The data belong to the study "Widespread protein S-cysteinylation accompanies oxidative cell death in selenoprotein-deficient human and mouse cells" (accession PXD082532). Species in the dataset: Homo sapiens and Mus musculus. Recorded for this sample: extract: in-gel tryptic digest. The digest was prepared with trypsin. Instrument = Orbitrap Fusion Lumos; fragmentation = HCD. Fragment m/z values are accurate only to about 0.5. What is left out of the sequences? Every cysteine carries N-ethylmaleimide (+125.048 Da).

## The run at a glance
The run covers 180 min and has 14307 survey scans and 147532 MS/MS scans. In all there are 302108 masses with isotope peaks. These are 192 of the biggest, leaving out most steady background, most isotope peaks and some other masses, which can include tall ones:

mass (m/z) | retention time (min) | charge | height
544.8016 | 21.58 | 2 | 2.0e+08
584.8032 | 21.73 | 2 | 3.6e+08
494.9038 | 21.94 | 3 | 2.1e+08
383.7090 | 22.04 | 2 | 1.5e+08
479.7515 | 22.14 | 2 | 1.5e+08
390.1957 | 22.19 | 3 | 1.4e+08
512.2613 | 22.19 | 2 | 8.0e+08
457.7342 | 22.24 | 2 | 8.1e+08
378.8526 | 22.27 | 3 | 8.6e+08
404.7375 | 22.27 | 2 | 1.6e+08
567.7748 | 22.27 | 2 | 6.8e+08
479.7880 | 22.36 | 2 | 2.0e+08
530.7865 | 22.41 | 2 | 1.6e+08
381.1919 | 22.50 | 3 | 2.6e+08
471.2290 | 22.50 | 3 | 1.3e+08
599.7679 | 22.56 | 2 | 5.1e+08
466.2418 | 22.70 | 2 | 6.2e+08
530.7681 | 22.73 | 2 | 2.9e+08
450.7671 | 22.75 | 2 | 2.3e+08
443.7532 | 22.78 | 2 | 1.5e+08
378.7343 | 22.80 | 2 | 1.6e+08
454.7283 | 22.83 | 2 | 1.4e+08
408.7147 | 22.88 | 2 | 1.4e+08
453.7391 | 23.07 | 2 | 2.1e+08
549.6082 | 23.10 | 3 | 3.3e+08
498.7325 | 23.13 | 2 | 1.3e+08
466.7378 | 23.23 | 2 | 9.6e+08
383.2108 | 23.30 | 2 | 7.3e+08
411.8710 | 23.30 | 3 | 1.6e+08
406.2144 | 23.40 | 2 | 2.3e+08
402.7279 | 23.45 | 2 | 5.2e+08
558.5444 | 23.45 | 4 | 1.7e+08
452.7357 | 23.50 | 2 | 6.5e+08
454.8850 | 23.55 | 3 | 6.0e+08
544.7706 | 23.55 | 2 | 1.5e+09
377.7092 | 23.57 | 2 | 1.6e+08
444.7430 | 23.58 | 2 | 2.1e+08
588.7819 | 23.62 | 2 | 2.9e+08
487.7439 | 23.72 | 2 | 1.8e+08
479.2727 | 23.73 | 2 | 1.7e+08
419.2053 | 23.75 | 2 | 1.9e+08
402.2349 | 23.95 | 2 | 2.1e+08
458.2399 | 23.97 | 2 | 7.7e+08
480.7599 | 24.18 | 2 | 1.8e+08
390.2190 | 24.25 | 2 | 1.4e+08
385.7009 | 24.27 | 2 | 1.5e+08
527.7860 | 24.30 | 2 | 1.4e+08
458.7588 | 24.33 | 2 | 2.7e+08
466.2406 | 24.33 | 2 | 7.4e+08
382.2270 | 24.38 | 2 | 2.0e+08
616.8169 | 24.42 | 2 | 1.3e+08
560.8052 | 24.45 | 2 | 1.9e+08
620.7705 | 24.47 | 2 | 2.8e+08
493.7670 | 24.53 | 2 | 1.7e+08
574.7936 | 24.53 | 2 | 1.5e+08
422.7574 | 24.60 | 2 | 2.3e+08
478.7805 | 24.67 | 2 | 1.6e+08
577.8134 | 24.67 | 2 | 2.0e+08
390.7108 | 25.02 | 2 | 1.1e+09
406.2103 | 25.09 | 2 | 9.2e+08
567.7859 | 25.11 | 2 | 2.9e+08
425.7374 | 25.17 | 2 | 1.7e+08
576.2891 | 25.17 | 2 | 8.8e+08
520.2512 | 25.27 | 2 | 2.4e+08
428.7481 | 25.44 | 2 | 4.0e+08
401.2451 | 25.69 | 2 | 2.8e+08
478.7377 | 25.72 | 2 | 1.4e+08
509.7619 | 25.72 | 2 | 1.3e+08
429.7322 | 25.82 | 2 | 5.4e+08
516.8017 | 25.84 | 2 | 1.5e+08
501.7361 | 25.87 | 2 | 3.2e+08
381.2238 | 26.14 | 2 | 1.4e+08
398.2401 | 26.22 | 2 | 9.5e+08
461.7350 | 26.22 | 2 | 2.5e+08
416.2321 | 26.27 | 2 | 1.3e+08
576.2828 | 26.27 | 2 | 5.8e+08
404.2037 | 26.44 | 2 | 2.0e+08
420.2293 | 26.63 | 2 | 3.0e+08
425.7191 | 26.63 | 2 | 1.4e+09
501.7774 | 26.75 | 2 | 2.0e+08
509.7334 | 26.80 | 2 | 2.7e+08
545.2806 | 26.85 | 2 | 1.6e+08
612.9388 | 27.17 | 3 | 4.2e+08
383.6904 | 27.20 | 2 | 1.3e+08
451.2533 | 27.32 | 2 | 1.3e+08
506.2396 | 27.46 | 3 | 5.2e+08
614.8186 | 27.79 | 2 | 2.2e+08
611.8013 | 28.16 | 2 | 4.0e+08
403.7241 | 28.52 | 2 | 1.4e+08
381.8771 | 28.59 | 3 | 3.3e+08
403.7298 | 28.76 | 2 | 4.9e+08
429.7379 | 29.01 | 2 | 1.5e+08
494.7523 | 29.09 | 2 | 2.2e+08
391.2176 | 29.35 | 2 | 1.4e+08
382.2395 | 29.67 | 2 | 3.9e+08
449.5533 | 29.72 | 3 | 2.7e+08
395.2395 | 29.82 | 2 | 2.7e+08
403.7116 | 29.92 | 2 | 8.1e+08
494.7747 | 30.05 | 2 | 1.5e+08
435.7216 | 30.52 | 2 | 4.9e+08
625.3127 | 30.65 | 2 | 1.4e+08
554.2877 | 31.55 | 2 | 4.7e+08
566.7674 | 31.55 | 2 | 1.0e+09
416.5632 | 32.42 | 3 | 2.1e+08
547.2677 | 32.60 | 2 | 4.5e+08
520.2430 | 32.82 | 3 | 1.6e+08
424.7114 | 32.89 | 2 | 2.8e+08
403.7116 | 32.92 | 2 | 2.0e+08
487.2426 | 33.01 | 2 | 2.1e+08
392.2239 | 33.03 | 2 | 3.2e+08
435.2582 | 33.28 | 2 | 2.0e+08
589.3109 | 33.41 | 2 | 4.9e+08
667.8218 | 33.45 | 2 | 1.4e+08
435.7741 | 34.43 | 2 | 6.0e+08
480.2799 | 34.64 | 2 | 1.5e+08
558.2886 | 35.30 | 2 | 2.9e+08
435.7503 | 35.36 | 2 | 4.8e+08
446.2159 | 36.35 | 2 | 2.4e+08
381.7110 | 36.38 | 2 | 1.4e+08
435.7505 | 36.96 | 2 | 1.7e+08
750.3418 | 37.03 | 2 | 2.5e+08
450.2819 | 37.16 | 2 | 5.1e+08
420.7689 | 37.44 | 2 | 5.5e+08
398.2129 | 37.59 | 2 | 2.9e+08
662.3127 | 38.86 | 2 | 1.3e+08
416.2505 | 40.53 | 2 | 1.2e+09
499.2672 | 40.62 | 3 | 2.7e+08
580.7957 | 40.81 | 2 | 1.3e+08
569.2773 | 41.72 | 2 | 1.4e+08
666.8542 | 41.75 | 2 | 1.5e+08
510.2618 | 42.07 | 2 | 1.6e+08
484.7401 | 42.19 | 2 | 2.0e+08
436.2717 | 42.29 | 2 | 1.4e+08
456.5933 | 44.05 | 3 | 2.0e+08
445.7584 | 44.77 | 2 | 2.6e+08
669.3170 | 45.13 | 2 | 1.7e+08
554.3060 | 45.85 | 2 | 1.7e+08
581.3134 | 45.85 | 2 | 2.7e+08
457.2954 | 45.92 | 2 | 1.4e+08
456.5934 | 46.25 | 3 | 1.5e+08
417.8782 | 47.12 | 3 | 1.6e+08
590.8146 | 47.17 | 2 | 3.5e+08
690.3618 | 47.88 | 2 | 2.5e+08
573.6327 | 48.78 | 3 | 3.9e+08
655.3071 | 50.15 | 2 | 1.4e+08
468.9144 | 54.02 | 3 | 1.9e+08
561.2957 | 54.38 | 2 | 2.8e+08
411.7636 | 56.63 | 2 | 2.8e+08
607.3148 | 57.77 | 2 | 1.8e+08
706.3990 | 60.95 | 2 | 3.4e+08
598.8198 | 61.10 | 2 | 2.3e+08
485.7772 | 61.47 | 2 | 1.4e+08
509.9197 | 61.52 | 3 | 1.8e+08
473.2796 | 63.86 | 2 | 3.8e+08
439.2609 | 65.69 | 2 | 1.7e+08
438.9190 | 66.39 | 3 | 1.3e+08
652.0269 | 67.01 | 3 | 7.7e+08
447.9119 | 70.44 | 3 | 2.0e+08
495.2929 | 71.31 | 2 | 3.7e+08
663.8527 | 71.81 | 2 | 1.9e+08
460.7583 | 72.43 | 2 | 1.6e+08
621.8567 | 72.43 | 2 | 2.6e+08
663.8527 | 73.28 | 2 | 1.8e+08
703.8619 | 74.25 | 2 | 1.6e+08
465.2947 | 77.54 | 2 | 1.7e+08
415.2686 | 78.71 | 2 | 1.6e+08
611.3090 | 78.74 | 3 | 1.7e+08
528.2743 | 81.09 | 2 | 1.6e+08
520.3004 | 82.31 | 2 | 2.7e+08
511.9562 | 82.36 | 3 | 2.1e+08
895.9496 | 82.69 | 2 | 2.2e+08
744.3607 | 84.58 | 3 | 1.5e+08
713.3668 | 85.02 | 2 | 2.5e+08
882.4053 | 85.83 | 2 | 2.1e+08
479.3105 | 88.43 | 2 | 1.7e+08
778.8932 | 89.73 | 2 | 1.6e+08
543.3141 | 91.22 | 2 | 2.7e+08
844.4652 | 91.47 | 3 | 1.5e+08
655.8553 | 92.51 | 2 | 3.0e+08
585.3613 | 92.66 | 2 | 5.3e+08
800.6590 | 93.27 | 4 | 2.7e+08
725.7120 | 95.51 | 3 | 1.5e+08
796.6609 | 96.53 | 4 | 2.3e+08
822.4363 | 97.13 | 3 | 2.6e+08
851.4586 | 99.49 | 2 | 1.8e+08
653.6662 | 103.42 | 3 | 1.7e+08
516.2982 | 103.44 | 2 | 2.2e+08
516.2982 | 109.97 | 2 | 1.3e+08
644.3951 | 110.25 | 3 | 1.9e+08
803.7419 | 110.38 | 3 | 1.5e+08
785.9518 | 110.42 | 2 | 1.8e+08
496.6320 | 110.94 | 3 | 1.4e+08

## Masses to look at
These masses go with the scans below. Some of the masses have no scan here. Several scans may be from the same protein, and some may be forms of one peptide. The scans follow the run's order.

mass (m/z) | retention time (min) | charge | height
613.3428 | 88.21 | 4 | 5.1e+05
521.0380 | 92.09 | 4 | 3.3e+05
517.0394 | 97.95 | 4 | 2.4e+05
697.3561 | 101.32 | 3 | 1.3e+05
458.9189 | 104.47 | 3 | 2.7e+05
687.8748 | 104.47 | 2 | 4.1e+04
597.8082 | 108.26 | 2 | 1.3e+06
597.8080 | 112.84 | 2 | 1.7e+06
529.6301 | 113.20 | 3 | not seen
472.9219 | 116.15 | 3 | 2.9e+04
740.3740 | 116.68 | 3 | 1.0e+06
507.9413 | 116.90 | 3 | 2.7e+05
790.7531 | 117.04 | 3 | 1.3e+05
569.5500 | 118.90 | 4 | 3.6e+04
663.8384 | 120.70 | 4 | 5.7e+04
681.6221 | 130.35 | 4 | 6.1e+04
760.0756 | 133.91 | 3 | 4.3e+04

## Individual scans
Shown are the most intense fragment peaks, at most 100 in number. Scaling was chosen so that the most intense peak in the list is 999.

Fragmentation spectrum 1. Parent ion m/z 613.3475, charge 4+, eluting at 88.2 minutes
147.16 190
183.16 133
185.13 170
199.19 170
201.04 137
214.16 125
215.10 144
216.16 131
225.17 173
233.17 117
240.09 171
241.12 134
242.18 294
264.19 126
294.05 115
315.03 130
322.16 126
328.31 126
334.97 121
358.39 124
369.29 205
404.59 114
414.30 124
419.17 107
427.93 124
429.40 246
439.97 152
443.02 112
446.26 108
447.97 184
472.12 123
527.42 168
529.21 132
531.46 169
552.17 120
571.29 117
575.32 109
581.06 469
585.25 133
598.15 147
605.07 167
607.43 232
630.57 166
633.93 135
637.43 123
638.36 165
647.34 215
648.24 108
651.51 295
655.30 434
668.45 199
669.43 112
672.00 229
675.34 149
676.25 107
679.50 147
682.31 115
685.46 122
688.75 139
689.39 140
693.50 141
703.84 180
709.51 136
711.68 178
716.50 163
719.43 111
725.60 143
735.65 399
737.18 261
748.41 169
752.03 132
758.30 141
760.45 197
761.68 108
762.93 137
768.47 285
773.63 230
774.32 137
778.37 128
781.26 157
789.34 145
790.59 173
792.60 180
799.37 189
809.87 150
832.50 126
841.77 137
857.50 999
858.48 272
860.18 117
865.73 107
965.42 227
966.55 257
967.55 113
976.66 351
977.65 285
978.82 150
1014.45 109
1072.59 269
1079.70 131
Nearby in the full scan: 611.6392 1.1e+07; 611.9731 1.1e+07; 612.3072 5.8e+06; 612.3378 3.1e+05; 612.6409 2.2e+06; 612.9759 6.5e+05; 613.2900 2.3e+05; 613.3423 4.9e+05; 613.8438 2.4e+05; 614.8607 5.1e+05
Likeliest peptide: IQKEPTAVLKDEAM(+15.99)VLHLTLGK (very strong)
From: HEAT repeat-containing protein 1 (HEATR1, Q9H583, Homo sapiens)
Marked peaks: 147.16 y1, 214.16 a2, 242.18 b2, 531.46 y5, 668.45 y6, 669.43 y6 13C, 672.00 y12^2, 735.65 y13^2, 768.47 b7, 792.60 y14^2, 976.66 y18^2

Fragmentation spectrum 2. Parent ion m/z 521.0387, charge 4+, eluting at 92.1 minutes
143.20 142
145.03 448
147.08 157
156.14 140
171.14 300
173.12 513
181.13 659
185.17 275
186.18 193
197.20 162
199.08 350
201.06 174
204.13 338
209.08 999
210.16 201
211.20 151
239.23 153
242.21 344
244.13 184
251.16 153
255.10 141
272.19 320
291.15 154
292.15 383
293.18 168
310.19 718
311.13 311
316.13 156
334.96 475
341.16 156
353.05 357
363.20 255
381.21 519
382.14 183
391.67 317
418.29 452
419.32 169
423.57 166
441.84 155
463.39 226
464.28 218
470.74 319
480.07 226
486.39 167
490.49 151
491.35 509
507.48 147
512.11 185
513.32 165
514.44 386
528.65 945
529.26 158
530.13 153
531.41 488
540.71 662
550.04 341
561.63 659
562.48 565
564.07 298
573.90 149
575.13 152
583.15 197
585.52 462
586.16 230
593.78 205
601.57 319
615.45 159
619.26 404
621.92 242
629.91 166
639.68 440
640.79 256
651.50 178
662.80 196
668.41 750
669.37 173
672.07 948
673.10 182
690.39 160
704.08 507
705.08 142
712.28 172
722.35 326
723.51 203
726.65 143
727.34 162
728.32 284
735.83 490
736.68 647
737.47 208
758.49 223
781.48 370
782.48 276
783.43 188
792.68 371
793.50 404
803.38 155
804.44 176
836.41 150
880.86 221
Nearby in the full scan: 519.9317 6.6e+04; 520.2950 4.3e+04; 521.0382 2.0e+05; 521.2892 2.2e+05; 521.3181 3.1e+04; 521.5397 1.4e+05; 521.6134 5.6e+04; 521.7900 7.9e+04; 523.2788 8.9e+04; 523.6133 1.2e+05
Compared with scan 1, the neutral mass is about 369.24 Da lighter. Recurring here: that scan's y1, y5, y6, y12^2, y13^2 and y14^2.
Likeliest peptide: EPTAVLKDEAM(+15.99)VLHLTLGK (very strong)
From: HEAT repeat-containing protein 1 (HEATR1, Q9H583, Homo sapiens)
Marked peaks: 147.08 y1, 199.08 a2, 204.13 y2, 418.29 y4, 419.32 y4 13C, 514.44 y9^2, 531.41 y5, 550.04 y10^2, 585.52 y16^3, 601.57 b11^2, 619.26 y17^3, 668.41 y6, 669.37 y6 13C, 672.07 y12^2, 735.83 y13^2, 781.48 y7, 792.68 y14^2

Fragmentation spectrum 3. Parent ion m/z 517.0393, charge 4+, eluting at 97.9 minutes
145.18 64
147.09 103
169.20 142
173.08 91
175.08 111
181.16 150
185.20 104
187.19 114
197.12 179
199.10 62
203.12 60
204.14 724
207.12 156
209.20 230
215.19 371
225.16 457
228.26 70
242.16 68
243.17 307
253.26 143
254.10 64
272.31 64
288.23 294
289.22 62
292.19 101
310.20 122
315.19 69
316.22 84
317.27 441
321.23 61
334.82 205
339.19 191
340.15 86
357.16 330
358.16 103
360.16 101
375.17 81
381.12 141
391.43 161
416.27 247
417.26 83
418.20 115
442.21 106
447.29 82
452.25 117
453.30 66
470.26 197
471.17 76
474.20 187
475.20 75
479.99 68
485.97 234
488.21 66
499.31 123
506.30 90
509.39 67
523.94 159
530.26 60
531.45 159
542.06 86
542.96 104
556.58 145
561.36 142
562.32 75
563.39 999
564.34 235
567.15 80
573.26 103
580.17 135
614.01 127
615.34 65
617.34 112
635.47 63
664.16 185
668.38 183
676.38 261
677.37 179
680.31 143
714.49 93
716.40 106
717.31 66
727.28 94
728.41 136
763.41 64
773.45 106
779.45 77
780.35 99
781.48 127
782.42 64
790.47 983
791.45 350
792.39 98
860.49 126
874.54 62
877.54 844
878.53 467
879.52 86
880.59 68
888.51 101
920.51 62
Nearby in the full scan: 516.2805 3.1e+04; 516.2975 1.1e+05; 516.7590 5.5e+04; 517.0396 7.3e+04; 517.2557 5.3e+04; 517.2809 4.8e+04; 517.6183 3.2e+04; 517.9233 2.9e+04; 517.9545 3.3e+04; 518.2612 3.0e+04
Compared with scan 2, this peptide measures about 16.00 Da lighter. Shared peaks include that scan's y1, y2, y4, y5, y6 and y7. Moved by the same mass, divided by the ion's charge: scan 2's y9^2 to 506.30, y10^2 to 542.06, y12^2 to 664.16.
Likeliest peptide: EPTAVLKDEAMVLHLTLGK (very strong)
From: HEAT repeat-containing protein 1 (HEATR1, Q9H583, Homo sapiens)
Marked peaks: 147.09 y1, 199.10 a2, 204.14 y2, 317.27 y3, 418.20 y4, 506.30 y9^2, 531.45 y5, 542.06 y10^2, 664.16 y12^2, 668.38 y6, 763.41 y7-H2O, 781.48 y7, 782.42 y7 13C

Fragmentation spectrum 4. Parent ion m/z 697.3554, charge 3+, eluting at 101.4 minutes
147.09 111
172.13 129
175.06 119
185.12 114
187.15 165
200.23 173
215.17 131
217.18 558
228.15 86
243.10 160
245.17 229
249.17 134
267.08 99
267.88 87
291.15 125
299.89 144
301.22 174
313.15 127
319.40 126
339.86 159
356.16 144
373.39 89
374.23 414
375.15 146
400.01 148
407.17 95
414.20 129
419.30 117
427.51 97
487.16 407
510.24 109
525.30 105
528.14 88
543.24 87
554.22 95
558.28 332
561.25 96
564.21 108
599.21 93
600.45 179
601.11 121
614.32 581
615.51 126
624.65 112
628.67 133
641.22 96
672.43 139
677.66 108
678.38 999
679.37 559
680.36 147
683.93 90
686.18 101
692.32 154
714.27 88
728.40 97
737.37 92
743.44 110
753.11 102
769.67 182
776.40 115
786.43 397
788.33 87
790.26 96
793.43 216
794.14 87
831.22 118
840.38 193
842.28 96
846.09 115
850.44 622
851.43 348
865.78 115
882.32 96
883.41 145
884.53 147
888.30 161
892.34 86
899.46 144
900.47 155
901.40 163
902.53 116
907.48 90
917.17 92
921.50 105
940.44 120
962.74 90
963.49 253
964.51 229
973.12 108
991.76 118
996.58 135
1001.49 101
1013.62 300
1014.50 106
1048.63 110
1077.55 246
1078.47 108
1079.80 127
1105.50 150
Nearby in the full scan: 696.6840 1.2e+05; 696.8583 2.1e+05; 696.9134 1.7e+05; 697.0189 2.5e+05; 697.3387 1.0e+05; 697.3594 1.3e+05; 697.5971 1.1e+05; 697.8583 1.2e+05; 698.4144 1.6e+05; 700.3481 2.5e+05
Likeliest peptide: MIELLADNINLGDPSSM(+15.99)LK (very strong)
From: HEAT repeat-containing protein 1 (HEATR1, Q9H583, Homo sapiens)
Marked peaks: 147.09 y1, 217.18 a2, 245.17 b2, 356.16 b3-H2O, 374.23 b3, 375.15 b3 13C, 407.17 y3, 487.16 b4, 600.45 b5, 678.38 y6, 679.37 y6 13C, 776.40 y7-NH3, 786.43 b7, 793.43 y7, 850.44 y8, 851.43 y8 13C, 900.47 b8, 963.49 y9, 1013.62 b9, 1014.50 b9 13C, 1077.55 y10, 1078.47 y10 13C

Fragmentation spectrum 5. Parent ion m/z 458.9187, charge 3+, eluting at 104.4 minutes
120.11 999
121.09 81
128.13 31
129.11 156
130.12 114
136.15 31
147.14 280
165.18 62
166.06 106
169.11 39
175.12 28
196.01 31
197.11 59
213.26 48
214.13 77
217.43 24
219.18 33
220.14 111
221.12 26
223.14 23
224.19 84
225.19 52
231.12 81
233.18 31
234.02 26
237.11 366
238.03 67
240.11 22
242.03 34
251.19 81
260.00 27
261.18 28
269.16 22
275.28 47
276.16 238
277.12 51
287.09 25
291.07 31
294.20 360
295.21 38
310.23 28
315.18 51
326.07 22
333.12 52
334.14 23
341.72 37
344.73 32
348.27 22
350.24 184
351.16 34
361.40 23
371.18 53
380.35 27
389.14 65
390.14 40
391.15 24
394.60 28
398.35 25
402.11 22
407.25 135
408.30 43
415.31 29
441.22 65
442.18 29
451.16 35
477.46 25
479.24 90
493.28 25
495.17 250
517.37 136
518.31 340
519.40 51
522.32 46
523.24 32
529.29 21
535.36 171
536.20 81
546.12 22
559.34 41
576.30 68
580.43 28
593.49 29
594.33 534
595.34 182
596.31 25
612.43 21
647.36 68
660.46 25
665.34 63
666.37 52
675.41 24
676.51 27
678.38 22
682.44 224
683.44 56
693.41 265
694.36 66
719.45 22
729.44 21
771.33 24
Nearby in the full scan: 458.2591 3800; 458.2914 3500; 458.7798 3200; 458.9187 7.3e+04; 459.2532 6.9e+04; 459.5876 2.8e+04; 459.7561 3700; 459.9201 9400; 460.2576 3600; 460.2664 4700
Likeliest peptide: VHLEDVFQLFK (very strong)
From: HEAT repeat-containing protein 1 (HEATR1, Q9H583, Homo sapiens)
Marked peaks: 120.11 imm(F), 129.11 y1-H2O, 147.14 y1, 237.11 b2, 276.16 y2-H2O, 294.20 y2, 350.24 b3, 351.16 b3 13C, 407.25 y3, 408.30 y3 13C, 479.24 b4, 517.37 y4-H2O, 518.31 y4-NH3, 519.40 y4-NH3 13C, 535.36 y4, 536.20 y4 13C, 594.33 b5, 595.34 b5 13C, 682.44 y5, 683.44 y5 13C, 693.41 b6, 694.36 b6 13C

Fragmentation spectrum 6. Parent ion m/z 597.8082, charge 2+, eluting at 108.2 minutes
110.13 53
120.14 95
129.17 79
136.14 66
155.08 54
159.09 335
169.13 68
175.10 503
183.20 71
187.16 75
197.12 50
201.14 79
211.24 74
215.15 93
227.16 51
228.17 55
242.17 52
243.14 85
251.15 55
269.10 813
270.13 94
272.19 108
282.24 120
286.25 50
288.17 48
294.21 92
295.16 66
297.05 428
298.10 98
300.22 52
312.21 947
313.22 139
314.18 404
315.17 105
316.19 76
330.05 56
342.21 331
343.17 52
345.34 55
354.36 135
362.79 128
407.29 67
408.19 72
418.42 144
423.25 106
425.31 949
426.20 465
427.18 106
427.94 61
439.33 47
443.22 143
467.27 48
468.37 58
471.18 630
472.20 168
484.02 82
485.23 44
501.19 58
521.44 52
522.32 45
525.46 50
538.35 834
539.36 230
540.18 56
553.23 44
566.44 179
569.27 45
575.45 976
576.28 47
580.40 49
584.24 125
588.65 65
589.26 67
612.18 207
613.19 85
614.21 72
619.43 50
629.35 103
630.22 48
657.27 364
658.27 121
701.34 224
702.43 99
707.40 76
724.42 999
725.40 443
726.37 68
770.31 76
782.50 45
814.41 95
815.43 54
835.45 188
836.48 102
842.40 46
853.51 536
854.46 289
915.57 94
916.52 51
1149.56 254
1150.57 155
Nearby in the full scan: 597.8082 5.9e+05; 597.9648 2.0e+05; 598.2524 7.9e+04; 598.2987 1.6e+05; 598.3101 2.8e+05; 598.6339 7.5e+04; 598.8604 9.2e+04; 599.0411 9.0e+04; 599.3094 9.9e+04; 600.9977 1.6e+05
Likeliest peptide: CLEWLIHR (very strong)
From: HEAT repeat-containing protein 1 (HEATR1, Q9H583, Homo sapiens)
Marked peaks: 110.13 imm(H), 159.09 imm(W), 175.10 y1, 201.14 a1, 294.21 y2-H2O, 312.21 y2, 314.18 a2, 342.21 b2, 362.79 y5^2, 407.29 y3-H2O, 408.19 y3-NH3, 418.42 y6-H2O^2, 425.31 y3, 443.22 a3, 471.18 b3, 472.20 b3 13C, 484.02 y7^2, 538.35 y4, 539.36 y4 13C, 657.27 b4, 658.27 b4 13C, 707.40 y5-NH3, 724.42 y5, 725.40 y5 13C, 770.31 b5, 835.45 y6-H2O, 853.51 y6, 854.46 y6 13C

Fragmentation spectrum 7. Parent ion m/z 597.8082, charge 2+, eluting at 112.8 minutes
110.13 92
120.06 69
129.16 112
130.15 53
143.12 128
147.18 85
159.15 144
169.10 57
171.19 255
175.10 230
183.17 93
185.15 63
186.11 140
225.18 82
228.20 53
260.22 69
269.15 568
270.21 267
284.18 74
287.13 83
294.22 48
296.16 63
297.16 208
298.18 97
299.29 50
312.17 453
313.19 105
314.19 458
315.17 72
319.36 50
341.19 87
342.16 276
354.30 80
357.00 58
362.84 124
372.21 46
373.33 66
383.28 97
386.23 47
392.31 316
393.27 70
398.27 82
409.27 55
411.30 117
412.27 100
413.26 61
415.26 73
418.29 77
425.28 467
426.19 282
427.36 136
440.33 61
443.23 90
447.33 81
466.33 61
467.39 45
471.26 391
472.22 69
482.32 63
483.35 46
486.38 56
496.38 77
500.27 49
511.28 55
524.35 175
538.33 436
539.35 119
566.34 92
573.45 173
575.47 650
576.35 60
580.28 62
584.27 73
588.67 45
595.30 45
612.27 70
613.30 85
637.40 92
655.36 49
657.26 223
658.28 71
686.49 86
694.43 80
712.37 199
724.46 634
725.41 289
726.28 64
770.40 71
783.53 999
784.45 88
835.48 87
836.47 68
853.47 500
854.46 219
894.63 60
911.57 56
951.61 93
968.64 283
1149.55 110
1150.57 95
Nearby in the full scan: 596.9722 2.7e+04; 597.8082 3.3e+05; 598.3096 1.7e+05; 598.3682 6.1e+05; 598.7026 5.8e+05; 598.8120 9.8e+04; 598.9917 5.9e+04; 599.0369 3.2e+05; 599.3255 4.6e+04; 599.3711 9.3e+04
The same precursor as scan 6, but 5 min later. Shared peaks include scan 6's b5, y1, y2, y3, y4, y5, y5^2 and y6.
Likeliest peptide: CLEWLIHR (very strong)
From: HEAT repeat-containing protein 1 (HEATR1, Q9H583, Homo sapiens)
Marked peaks: 110.13 imm(H), 159.15 imm(W), 175.10 y1, 294.22 y2-H2O, 312.17 y2, 314.19 a2, 342.16 b2, 362.84 y5^2, 425.28 y3, 443.23 a3, 471.26 b3, 472.22 b3 13C, 538.33 y4, 539.35 y4 13C, 657.26 b4, 658.28 b4 13C, 724.46 y5, 725.41 y5 13C, 770.40 b5, 835.48 y6-H2O, 853.47 y6, 854.46 y6 13C

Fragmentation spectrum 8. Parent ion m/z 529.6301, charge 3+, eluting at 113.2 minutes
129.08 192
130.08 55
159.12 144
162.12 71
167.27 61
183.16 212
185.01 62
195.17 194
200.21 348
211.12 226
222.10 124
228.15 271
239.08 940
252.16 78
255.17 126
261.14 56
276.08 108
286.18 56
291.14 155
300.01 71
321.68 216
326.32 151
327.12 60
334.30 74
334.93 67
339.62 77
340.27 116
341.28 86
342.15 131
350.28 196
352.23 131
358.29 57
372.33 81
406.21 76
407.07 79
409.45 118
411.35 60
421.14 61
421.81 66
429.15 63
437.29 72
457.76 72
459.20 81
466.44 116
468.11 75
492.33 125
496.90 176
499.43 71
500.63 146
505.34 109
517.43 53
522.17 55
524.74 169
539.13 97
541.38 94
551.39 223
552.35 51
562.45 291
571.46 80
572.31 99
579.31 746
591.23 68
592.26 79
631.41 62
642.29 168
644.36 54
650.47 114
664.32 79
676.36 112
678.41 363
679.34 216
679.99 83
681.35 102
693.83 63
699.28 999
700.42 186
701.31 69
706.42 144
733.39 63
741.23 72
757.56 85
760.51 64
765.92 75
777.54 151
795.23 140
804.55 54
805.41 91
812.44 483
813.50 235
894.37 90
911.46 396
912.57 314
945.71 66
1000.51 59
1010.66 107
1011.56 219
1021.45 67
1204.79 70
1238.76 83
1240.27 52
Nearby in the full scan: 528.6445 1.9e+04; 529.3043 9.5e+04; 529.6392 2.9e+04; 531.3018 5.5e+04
Likeliest peptide: no confident match

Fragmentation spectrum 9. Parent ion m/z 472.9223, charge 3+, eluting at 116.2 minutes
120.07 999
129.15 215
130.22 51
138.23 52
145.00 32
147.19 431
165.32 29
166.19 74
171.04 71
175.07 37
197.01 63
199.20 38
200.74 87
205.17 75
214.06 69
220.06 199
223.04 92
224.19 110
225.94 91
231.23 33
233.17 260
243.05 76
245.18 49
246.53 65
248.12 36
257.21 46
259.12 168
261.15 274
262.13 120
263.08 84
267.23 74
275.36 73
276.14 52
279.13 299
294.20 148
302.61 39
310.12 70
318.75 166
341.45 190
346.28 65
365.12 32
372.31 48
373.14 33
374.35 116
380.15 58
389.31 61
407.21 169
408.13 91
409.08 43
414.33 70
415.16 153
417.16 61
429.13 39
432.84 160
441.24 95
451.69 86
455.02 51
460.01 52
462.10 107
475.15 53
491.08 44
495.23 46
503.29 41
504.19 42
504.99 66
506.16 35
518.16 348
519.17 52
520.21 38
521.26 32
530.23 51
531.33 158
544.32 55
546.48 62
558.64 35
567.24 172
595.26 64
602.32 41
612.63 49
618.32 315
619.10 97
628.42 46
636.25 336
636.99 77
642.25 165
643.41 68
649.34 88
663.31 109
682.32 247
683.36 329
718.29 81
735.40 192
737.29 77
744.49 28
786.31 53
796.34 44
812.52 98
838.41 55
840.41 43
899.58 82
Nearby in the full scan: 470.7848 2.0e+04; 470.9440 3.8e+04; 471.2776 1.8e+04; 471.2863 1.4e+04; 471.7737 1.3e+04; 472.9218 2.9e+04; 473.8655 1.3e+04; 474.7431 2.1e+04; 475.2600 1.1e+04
Against scan 5, this peptide measures about 42.01 Da heavier. The peaks in common include scan 5's y1, y2, y3 and y5. Moved by the same mass: scan 5's b2 to 279.13, b5 to 636.25, b6 to 735.40.
Likeliest peptide: (+42.01)-VHLEDVFQLFK (strong)
From: HEAT repeat-containing protein 1 (HEATR1, Q9H583, Homo sapiens)
Marked peaks: 120.07 imm(F), 129.15 y1-H2O, 147.19 y1, 261.15 b2-H2O or b4^2, 279.13 b2, 294.20 y2, 318.75 b5^2, 407.21 y3, 432.84 b7-H2O^2, 503.29 b4-H2O, 618.32 b5-H2O, 636.25 b5, 682.32 y5, 735.40 b6

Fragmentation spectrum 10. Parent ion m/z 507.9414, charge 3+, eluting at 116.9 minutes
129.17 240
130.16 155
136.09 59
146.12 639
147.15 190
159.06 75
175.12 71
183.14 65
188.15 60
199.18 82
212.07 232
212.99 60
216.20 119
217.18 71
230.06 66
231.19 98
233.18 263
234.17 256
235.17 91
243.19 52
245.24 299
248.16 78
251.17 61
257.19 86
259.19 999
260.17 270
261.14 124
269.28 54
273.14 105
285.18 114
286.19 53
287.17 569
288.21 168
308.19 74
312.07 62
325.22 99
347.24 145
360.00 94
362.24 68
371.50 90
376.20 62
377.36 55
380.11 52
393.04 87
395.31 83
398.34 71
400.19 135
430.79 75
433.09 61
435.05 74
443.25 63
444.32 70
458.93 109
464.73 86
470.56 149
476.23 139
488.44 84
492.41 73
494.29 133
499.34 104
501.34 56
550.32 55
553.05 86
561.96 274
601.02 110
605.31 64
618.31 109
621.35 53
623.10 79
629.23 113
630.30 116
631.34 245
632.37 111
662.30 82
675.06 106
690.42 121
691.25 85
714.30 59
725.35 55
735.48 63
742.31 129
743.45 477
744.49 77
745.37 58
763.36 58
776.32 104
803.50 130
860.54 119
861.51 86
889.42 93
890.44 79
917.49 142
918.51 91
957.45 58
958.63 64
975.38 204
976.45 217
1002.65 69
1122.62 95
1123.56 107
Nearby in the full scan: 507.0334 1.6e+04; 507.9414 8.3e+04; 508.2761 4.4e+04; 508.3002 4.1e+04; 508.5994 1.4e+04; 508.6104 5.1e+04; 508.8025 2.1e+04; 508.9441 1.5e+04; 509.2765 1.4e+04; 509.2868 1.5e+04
Likeliest peptide: (+26.02)-IFLFDTQHFISK (strong)
From: HEAT repeat-containing protein 1 (HEATR1, Q9H583, Homo sapiens)
Marked peaks: 147.15 y1, 234.17 y2, 259.19 a2, 287.17 b2, 347.24 y3, 380.11 y6^2, 400.19 b3, 430.79 y7^2, 476.23 y4-H2O, 488.44 y8^2, 494.29 y4, 561.96 y9^2, 618.31 y10^2, 631.34 y5, 632.37 y5 13C, 662.30 b5, 763.36 b6, 860.54 y7, 957.45 y8-H2O, 975.38 y8, 1122.62 y9

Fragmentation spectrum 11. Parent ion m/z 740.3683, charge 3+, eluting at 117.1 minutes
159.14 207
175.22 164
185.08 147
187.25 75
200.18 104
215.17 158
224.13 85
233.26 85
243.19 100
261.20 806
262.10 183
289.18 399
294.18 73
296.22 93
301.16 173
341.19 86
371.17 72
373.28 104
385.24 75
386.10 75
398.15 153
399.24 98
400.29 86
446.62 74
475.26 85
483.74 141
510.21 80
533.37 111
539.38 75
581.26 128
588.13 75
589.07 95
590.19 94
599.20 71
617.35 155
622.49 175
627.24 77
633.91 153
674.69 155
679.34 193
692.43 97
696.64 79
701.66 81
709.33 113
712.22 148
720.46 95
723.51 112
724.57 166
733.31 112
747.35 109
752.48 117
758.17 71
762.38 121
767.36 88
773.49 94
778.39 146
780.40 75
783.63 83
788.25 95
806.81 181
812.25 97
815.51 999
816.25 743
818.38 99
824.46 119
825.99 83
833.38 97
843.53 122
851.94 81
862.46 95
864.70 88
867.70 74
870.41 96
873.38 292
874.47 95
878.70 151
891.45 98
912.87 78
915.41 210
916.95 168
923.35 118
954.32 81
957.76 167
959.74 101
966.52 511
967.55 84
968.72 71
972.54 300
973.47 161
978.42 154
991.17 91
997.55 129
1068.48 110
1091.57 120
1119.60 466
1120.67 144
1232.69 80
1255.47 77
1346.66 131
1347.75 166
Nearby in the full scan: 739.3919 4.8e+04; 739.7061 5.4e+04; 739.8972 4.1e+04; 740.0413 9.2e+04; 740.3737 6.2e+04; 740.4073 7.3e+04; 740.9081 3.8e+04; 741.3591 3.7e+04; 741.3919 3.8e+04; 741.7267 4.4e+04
Likeliest peptide: (+42.01)-VFWDPSVNLFGHVGSTTASR (strong)
From: Lysine-specific histone demethylase 1A (KDM1A, O60341, Homo sapiens)
Marked peaks: 159.14 imm(W), 175.22 y1, 261.20 a2, 289.18 b2, 475.26 b3, 622.49 y6, 679.34 y7, 723.51 y14^2, 778.39 y8, 815.51 y16^2, 873.38 b7, 874.47 b7 13C, 915.41 y9, 972.54 y10, 973.47 y10 13C, 1119.60 y11, 1120.67 y11 13C, 1232.69 y12, 1346.66 y13

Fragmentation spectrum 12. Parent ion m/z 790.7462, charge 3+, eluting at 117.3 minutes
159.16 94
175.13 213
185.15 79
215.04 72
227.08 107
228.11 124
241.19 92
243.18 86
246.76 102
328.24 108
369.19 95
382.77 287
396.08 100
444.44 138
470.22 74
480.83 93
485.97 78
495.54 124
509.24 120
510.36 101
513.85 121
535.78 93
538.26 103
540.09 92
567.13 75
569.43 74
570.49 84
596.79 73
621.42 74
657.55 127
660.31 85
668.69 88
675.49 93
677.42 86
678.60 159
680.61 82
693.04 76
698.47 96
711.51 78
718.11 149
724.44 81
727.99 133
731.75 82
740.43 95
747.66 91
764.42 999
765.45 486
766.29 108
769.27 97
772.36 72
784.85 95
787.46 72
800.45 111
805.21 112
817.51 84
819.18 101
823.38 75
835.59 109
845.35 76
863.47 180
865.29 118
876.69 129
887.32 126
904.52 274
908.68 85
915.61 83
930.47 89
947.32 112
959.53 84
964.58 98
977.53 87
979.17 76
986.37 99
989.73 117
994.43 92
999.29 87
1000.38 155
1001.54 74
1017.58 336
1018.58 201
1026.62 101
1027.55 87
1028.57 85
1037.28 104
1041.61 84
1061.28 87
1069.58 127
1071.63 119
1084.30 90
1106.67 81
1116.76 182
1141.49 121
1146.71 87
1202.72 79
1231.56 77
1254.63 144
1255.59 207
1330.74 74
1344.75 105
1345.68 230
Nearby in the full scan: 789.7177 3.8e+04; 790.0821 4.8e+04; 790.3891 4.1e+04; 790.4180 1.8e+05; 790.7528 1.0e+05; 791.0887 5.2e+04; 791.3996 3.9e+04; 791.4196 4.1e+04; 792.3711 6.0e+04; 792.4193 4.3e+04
Likeliest peptide: (+42.01)-KDEVYLNLVLDYVPETVYR (very weak); else K(+42.01)DEVYLNLVLDYVPETVYR (very weak)
These differ only in where the modification sits.
From: Glycogen synthase kinase-3 beta (GSK3B, P49841, Homo sapiens), if the peptide is right
Marked peaks (top candidate): 175.13 y1, 382.77 y6^2, 509.24 b8^2, 513.85 y8^2, 538.26 y4, 660.31 b5-NH3, 677.42 b5 or y11^2, 764.42 y6, 765.45 y6 13C, 772.36 b6-H2O, 784.85 prec-H2O^3, 863.47 y7, 904.52 b7, 1017.58 b8, 1018.58 b8 13C, 1026.62 y8, 1141.49 y9, 1254.63 y10, 1344.75 b11

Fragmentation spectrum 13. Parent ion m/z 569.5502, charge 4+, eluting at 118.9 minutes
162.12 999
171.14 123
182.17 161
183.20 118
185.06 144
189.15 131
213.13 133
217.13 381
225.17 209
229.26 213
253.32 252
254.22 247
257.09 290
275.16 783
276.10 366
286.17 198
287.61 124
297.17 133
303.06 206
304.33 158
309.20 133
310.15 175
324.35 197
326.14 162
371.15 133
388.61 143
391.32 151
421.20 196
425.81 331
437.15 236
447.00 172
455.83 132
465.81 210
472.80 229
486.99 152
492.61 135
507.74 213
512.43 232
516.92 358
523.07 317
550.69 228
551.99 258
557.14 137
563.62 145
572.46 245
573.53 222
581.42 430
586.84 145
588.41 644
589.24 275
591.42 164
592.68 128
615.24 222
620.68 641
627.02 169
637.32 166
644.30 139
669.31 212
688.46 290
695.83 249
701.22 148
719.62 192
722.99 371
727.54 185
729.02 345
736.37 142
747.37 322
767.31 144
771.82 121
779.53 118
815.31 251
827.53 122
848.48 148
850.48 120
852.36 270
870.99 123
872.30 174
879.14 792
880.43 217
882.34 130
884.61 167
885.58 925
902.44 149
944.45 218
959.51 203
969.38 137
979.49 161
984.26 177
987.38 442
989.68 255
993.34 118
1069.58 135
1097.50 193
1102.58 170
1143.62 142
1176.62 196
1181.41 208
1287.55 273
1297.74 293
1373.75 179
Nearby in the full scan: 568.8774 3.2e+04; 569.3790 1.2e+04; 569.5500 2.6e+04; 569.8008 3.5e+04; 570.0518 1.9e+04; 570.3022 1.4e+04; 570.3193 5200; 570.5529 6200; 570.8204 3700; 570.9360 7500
Likeliest peptide: (+42.01)-FLSESLMWHISSQVAELKK (moderate)
From: Nck-associated protein 1 (NCKAP1, Q9Y2A7, Homo sapiens), if the peptide is right
Marked peaks: 162.12 a1, 275.16 y2, 303.06 b2, 425.81 b7^2, 551.99 y10^2, 588.41 y5, 589.24 y5 13C, 620.68 y11^2, 815.31 y7, 850.48 b7, 879.14 y15^2, 902.44 y8, 944.45 b16^2, 987.38 y17^2, 989.68 y9, 1102.58 y10, 1373.75 b11

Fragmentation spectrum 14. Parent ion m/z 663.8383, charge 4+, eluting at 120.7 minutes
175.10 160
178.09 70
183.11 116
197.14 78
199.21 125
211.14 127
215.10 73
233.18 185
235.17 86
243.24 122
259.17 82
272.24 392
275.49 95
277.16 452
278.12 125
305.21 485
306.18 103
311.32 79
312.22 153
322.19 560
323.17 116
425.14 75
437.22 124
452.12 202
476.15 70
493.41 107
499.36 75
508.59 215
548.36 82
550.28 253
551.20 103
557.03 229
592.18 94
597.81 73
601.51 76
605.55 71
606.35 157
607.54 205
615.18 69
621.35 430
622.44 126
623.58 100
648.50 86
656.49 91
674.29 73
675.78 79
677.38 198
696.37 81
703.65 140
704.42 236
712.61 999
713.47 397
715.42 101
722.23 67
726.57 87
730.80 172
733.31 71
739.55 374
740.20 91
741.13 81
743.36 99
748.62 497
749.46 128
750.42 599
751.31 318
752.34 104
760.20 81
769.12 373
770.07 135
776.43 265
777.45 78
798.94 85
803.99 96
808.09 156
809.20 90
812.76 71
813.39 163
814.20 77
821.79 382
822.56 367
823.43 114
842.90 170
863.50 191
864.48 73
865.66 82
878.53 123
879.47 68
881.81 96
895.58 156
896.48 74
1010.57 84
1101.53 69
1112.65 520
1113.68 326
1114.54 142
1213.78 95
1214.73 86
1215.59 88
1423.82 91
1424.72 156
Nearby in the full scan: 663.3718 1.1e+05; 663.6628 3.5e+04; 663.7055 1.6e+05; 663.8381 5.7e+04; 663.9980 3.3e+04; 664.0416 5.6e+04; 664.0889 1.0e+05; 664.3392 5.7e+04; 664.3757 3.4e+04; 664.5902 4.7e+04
Likeliest peptide: (+42.01)-KEELTSHQSQLTAFFLEALDFR (moderate)
From: HEAT repeat-containing protein 1 (HEATR1, Q9H583, Homo sapiens), if the peptide is right
Marked peaks: 175.10 y1, 215.10 b3^2, 272.24 a2, 305.21 y2-NH3, 311.32 y5^2, 322.19 y2, 437.22 y3, 550.28 y4, 551.20 y4 13C, 621.35 y5, 622.44 y5 13C, 656.49 y11-H2O^2, 712.61 b12^2, 722.23 y12^2, 733.31 y6-NH3, 739.55 b19^3 or b13-H2O^2, 748.62 b13^2, 750.42 y6, 751.31 y6 13C, 821.79 b14^2, 863.50 y7, 864.48 y7 13C, 895.58 b15^2, 1010.57 y8, 1112.65 y19^2, 1424.72 b12

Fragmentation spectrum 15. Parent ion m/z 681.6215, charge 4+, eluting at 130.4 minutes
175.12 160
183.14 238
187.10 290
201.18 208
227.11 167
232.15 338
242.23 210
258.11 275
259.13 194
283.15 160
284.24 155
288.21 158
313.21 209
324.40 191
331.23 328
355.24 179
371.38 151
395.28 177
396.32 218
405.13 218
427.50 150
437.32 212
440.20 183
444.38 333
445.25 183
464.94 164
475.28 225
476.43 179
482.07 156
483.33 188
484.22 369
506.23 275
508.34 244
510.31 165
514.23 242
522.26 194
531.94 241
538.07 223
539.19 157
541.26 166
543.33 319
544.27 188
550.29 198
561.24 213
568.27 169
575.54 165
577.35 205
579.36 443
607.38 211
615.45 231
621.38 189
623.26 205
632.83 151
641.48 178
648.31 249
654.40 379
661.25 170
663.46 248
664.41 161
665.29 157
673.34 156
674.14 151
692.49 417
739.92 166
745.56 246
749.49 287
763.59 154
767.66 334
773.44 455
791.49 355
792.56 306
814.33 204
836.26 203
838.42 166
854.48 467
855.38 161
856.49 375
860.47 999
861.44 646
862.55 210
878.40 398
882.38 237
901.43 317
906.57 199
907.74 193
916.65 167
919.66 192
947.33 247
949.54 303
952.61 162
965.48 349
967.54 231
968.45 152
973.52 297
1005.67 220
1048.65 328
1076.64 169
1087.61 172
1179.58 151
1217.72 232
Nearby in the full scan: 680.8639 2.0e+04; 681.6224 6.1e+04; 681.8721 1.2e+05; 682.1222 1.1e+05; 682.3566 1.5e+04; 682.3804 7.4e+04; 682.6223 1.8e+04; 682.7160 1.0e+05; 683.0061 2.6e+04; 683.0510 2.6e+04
Likeliest peptide: APILLALVAGEAAGIM(+15.99)ENISDDVIVGR (very strong)
From: Lysine-specific histone demethylase 1A (KDM1A, O60341, Homo sapiens)
Marked peaks: 175.12 y1, 232.15 y2, 313.21 y3-H2O, 331.23 y3, 395.28 b4, 444.38 y4, 508.34 b5, 543.33 y5, 579.36 b6, 692.49 b7, 763.59 a8, 767.66 y14^2, 773.44 y7, 791.49 b8, 838.42 y16^2, 860.47 y8, 861.44 y8 13C, 919.66 b10, 973.52 y9, 1048.65 b11, 1087.61 y10

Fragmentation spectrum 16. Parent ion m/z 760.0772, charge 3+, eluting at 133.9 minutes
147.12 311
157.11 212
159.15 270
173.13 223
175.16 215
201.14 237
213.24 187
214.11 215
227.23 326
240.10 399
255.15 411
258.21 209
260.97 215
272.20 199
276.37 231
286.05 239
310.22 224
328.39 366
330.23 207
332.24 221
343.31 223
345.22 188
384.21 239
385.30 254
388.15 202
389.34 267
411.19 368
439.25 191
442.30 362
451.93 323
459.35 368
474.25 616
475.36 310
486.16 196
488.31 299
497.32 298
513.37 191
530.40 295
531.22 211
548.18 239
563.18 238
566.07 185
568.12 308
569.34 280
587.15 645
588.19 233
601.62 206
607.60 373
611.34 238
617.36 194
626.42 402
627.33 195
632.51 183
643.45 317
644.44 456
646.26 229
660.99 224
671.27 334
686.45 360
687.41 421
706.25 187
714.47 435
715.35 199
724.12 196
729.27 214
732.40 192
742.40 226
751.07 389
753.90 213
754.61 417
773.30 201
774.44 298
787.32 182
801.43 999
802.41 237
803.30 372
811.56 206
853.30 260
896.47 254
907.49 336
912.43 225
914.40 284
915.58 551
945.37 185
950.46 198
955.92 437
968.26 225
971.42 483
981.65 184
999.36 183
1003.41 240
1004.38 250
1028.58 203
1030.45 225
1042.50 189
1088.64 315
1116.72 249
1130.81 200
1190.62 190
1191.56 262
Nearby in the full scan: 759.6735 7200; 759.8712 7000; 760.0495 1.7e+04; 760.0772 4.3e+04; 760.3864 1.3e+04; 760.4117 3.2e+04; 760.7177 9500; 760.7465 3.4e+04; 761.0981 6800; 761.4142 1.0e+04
Likeliest peptide: (+42.01)-NTSELVSSEVYLLSALAALQK (strong)
From: HEAT repeat-containing protein 1 (HEATR1, Q9H583, Homo sapiens)
Marked peaks: 147.12 y1, 157.11 b1, 240.10 b2-H2O, 258.21 b2 or y2-NH3, 345.22 b3, 388.15 y3, 459.35 y4, 474.25 b4, 513.37 y5-NH3, 530.40 y5, 587.15 b5 or y11-H2O^2, 626.42 b11^2, 643.45 y6, 686.45 b6, 714.47 y7, 715.35 y7 13C, 773.30 b7, 801.43 y8, 802.41 y8 13C, 1088.64 b10, 1190.62 y11

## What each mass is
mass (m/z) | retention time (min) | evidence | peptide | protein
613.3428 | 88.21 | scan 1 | IQKEPTAVLKDEAM(+15.99)VLHLTLGK | HEATR1
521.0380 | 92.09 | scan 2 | EPTAVLKDEAM(+15.99)VLHLTLGK | HEATR1
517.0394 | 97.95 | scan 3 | EPTAVLKDEAMVLHLTLGK | HEATR1
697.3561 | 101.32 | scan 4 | MIELLADNINLGDPSSM(+15.99)LK | HEATR1
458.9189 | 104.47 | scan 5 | VHLEDVFQLFK | HEATR1
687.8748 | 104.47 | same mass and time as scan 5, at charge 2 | VHLEDVFQLFK | HEATR1
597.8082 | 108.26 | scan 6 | CLEWLIHR | HEATR1
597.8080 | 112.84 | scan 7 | CLEWLIHR | HEATR1
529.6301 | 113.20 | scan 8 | unassigned | -
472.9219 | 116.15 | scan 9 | (+42.01)-VHLEDVFQLFK | HEATR1
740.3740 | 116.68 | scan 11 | (+42.01)-VFWDPSVNLFGHVGSTTASR | KDM1A
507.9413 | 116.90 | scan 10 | (+26.02)-IFLFDTQHFISK | HEATR1
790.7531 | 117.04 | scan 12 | (+42.01)-KDEVYLNLVLDYVPETVYR (only a guess) | GSK3B, if the peptide is right
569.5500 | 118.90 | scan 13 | (+42.01)-FLSESLMWHISSQVAELKK (uncertain) | NCKAP1, if the peptide is right
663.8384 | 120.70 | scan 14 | (+42.01)-KEELTSHQSQLTAFFLEALDFR (uncertain) | HEATR1, if the peptide is right
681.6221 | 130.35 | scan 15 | APILLALVAGEAAGIM(+15.99)ENISDDVIVGR | KDM1A
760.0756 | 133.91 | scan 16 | (+42.01)-NTSELVSSEVYLLSALAALQK | HEATR1

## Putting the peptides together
- Scans 1, 2, 3, 4, 5, 6, 7, 9, 10 and 16: 7 peptides of HEAT repeat-containing protein 1 (HEATR1, Q9H583, Homo sapiens). These scans cover residues 113-120, 664-682, 855-865, 1045-1066, 1746-1766 and 2002-2013 of its 2144 residues. Scan 14 may belong here too.
- Scans 11 and 15: 2 peptides of Lysine-specific histone demethylase 1A (KDM1A, O60341, Homo sapiens). These scans cover residues 669-688 and 700-726 of its 852 residues.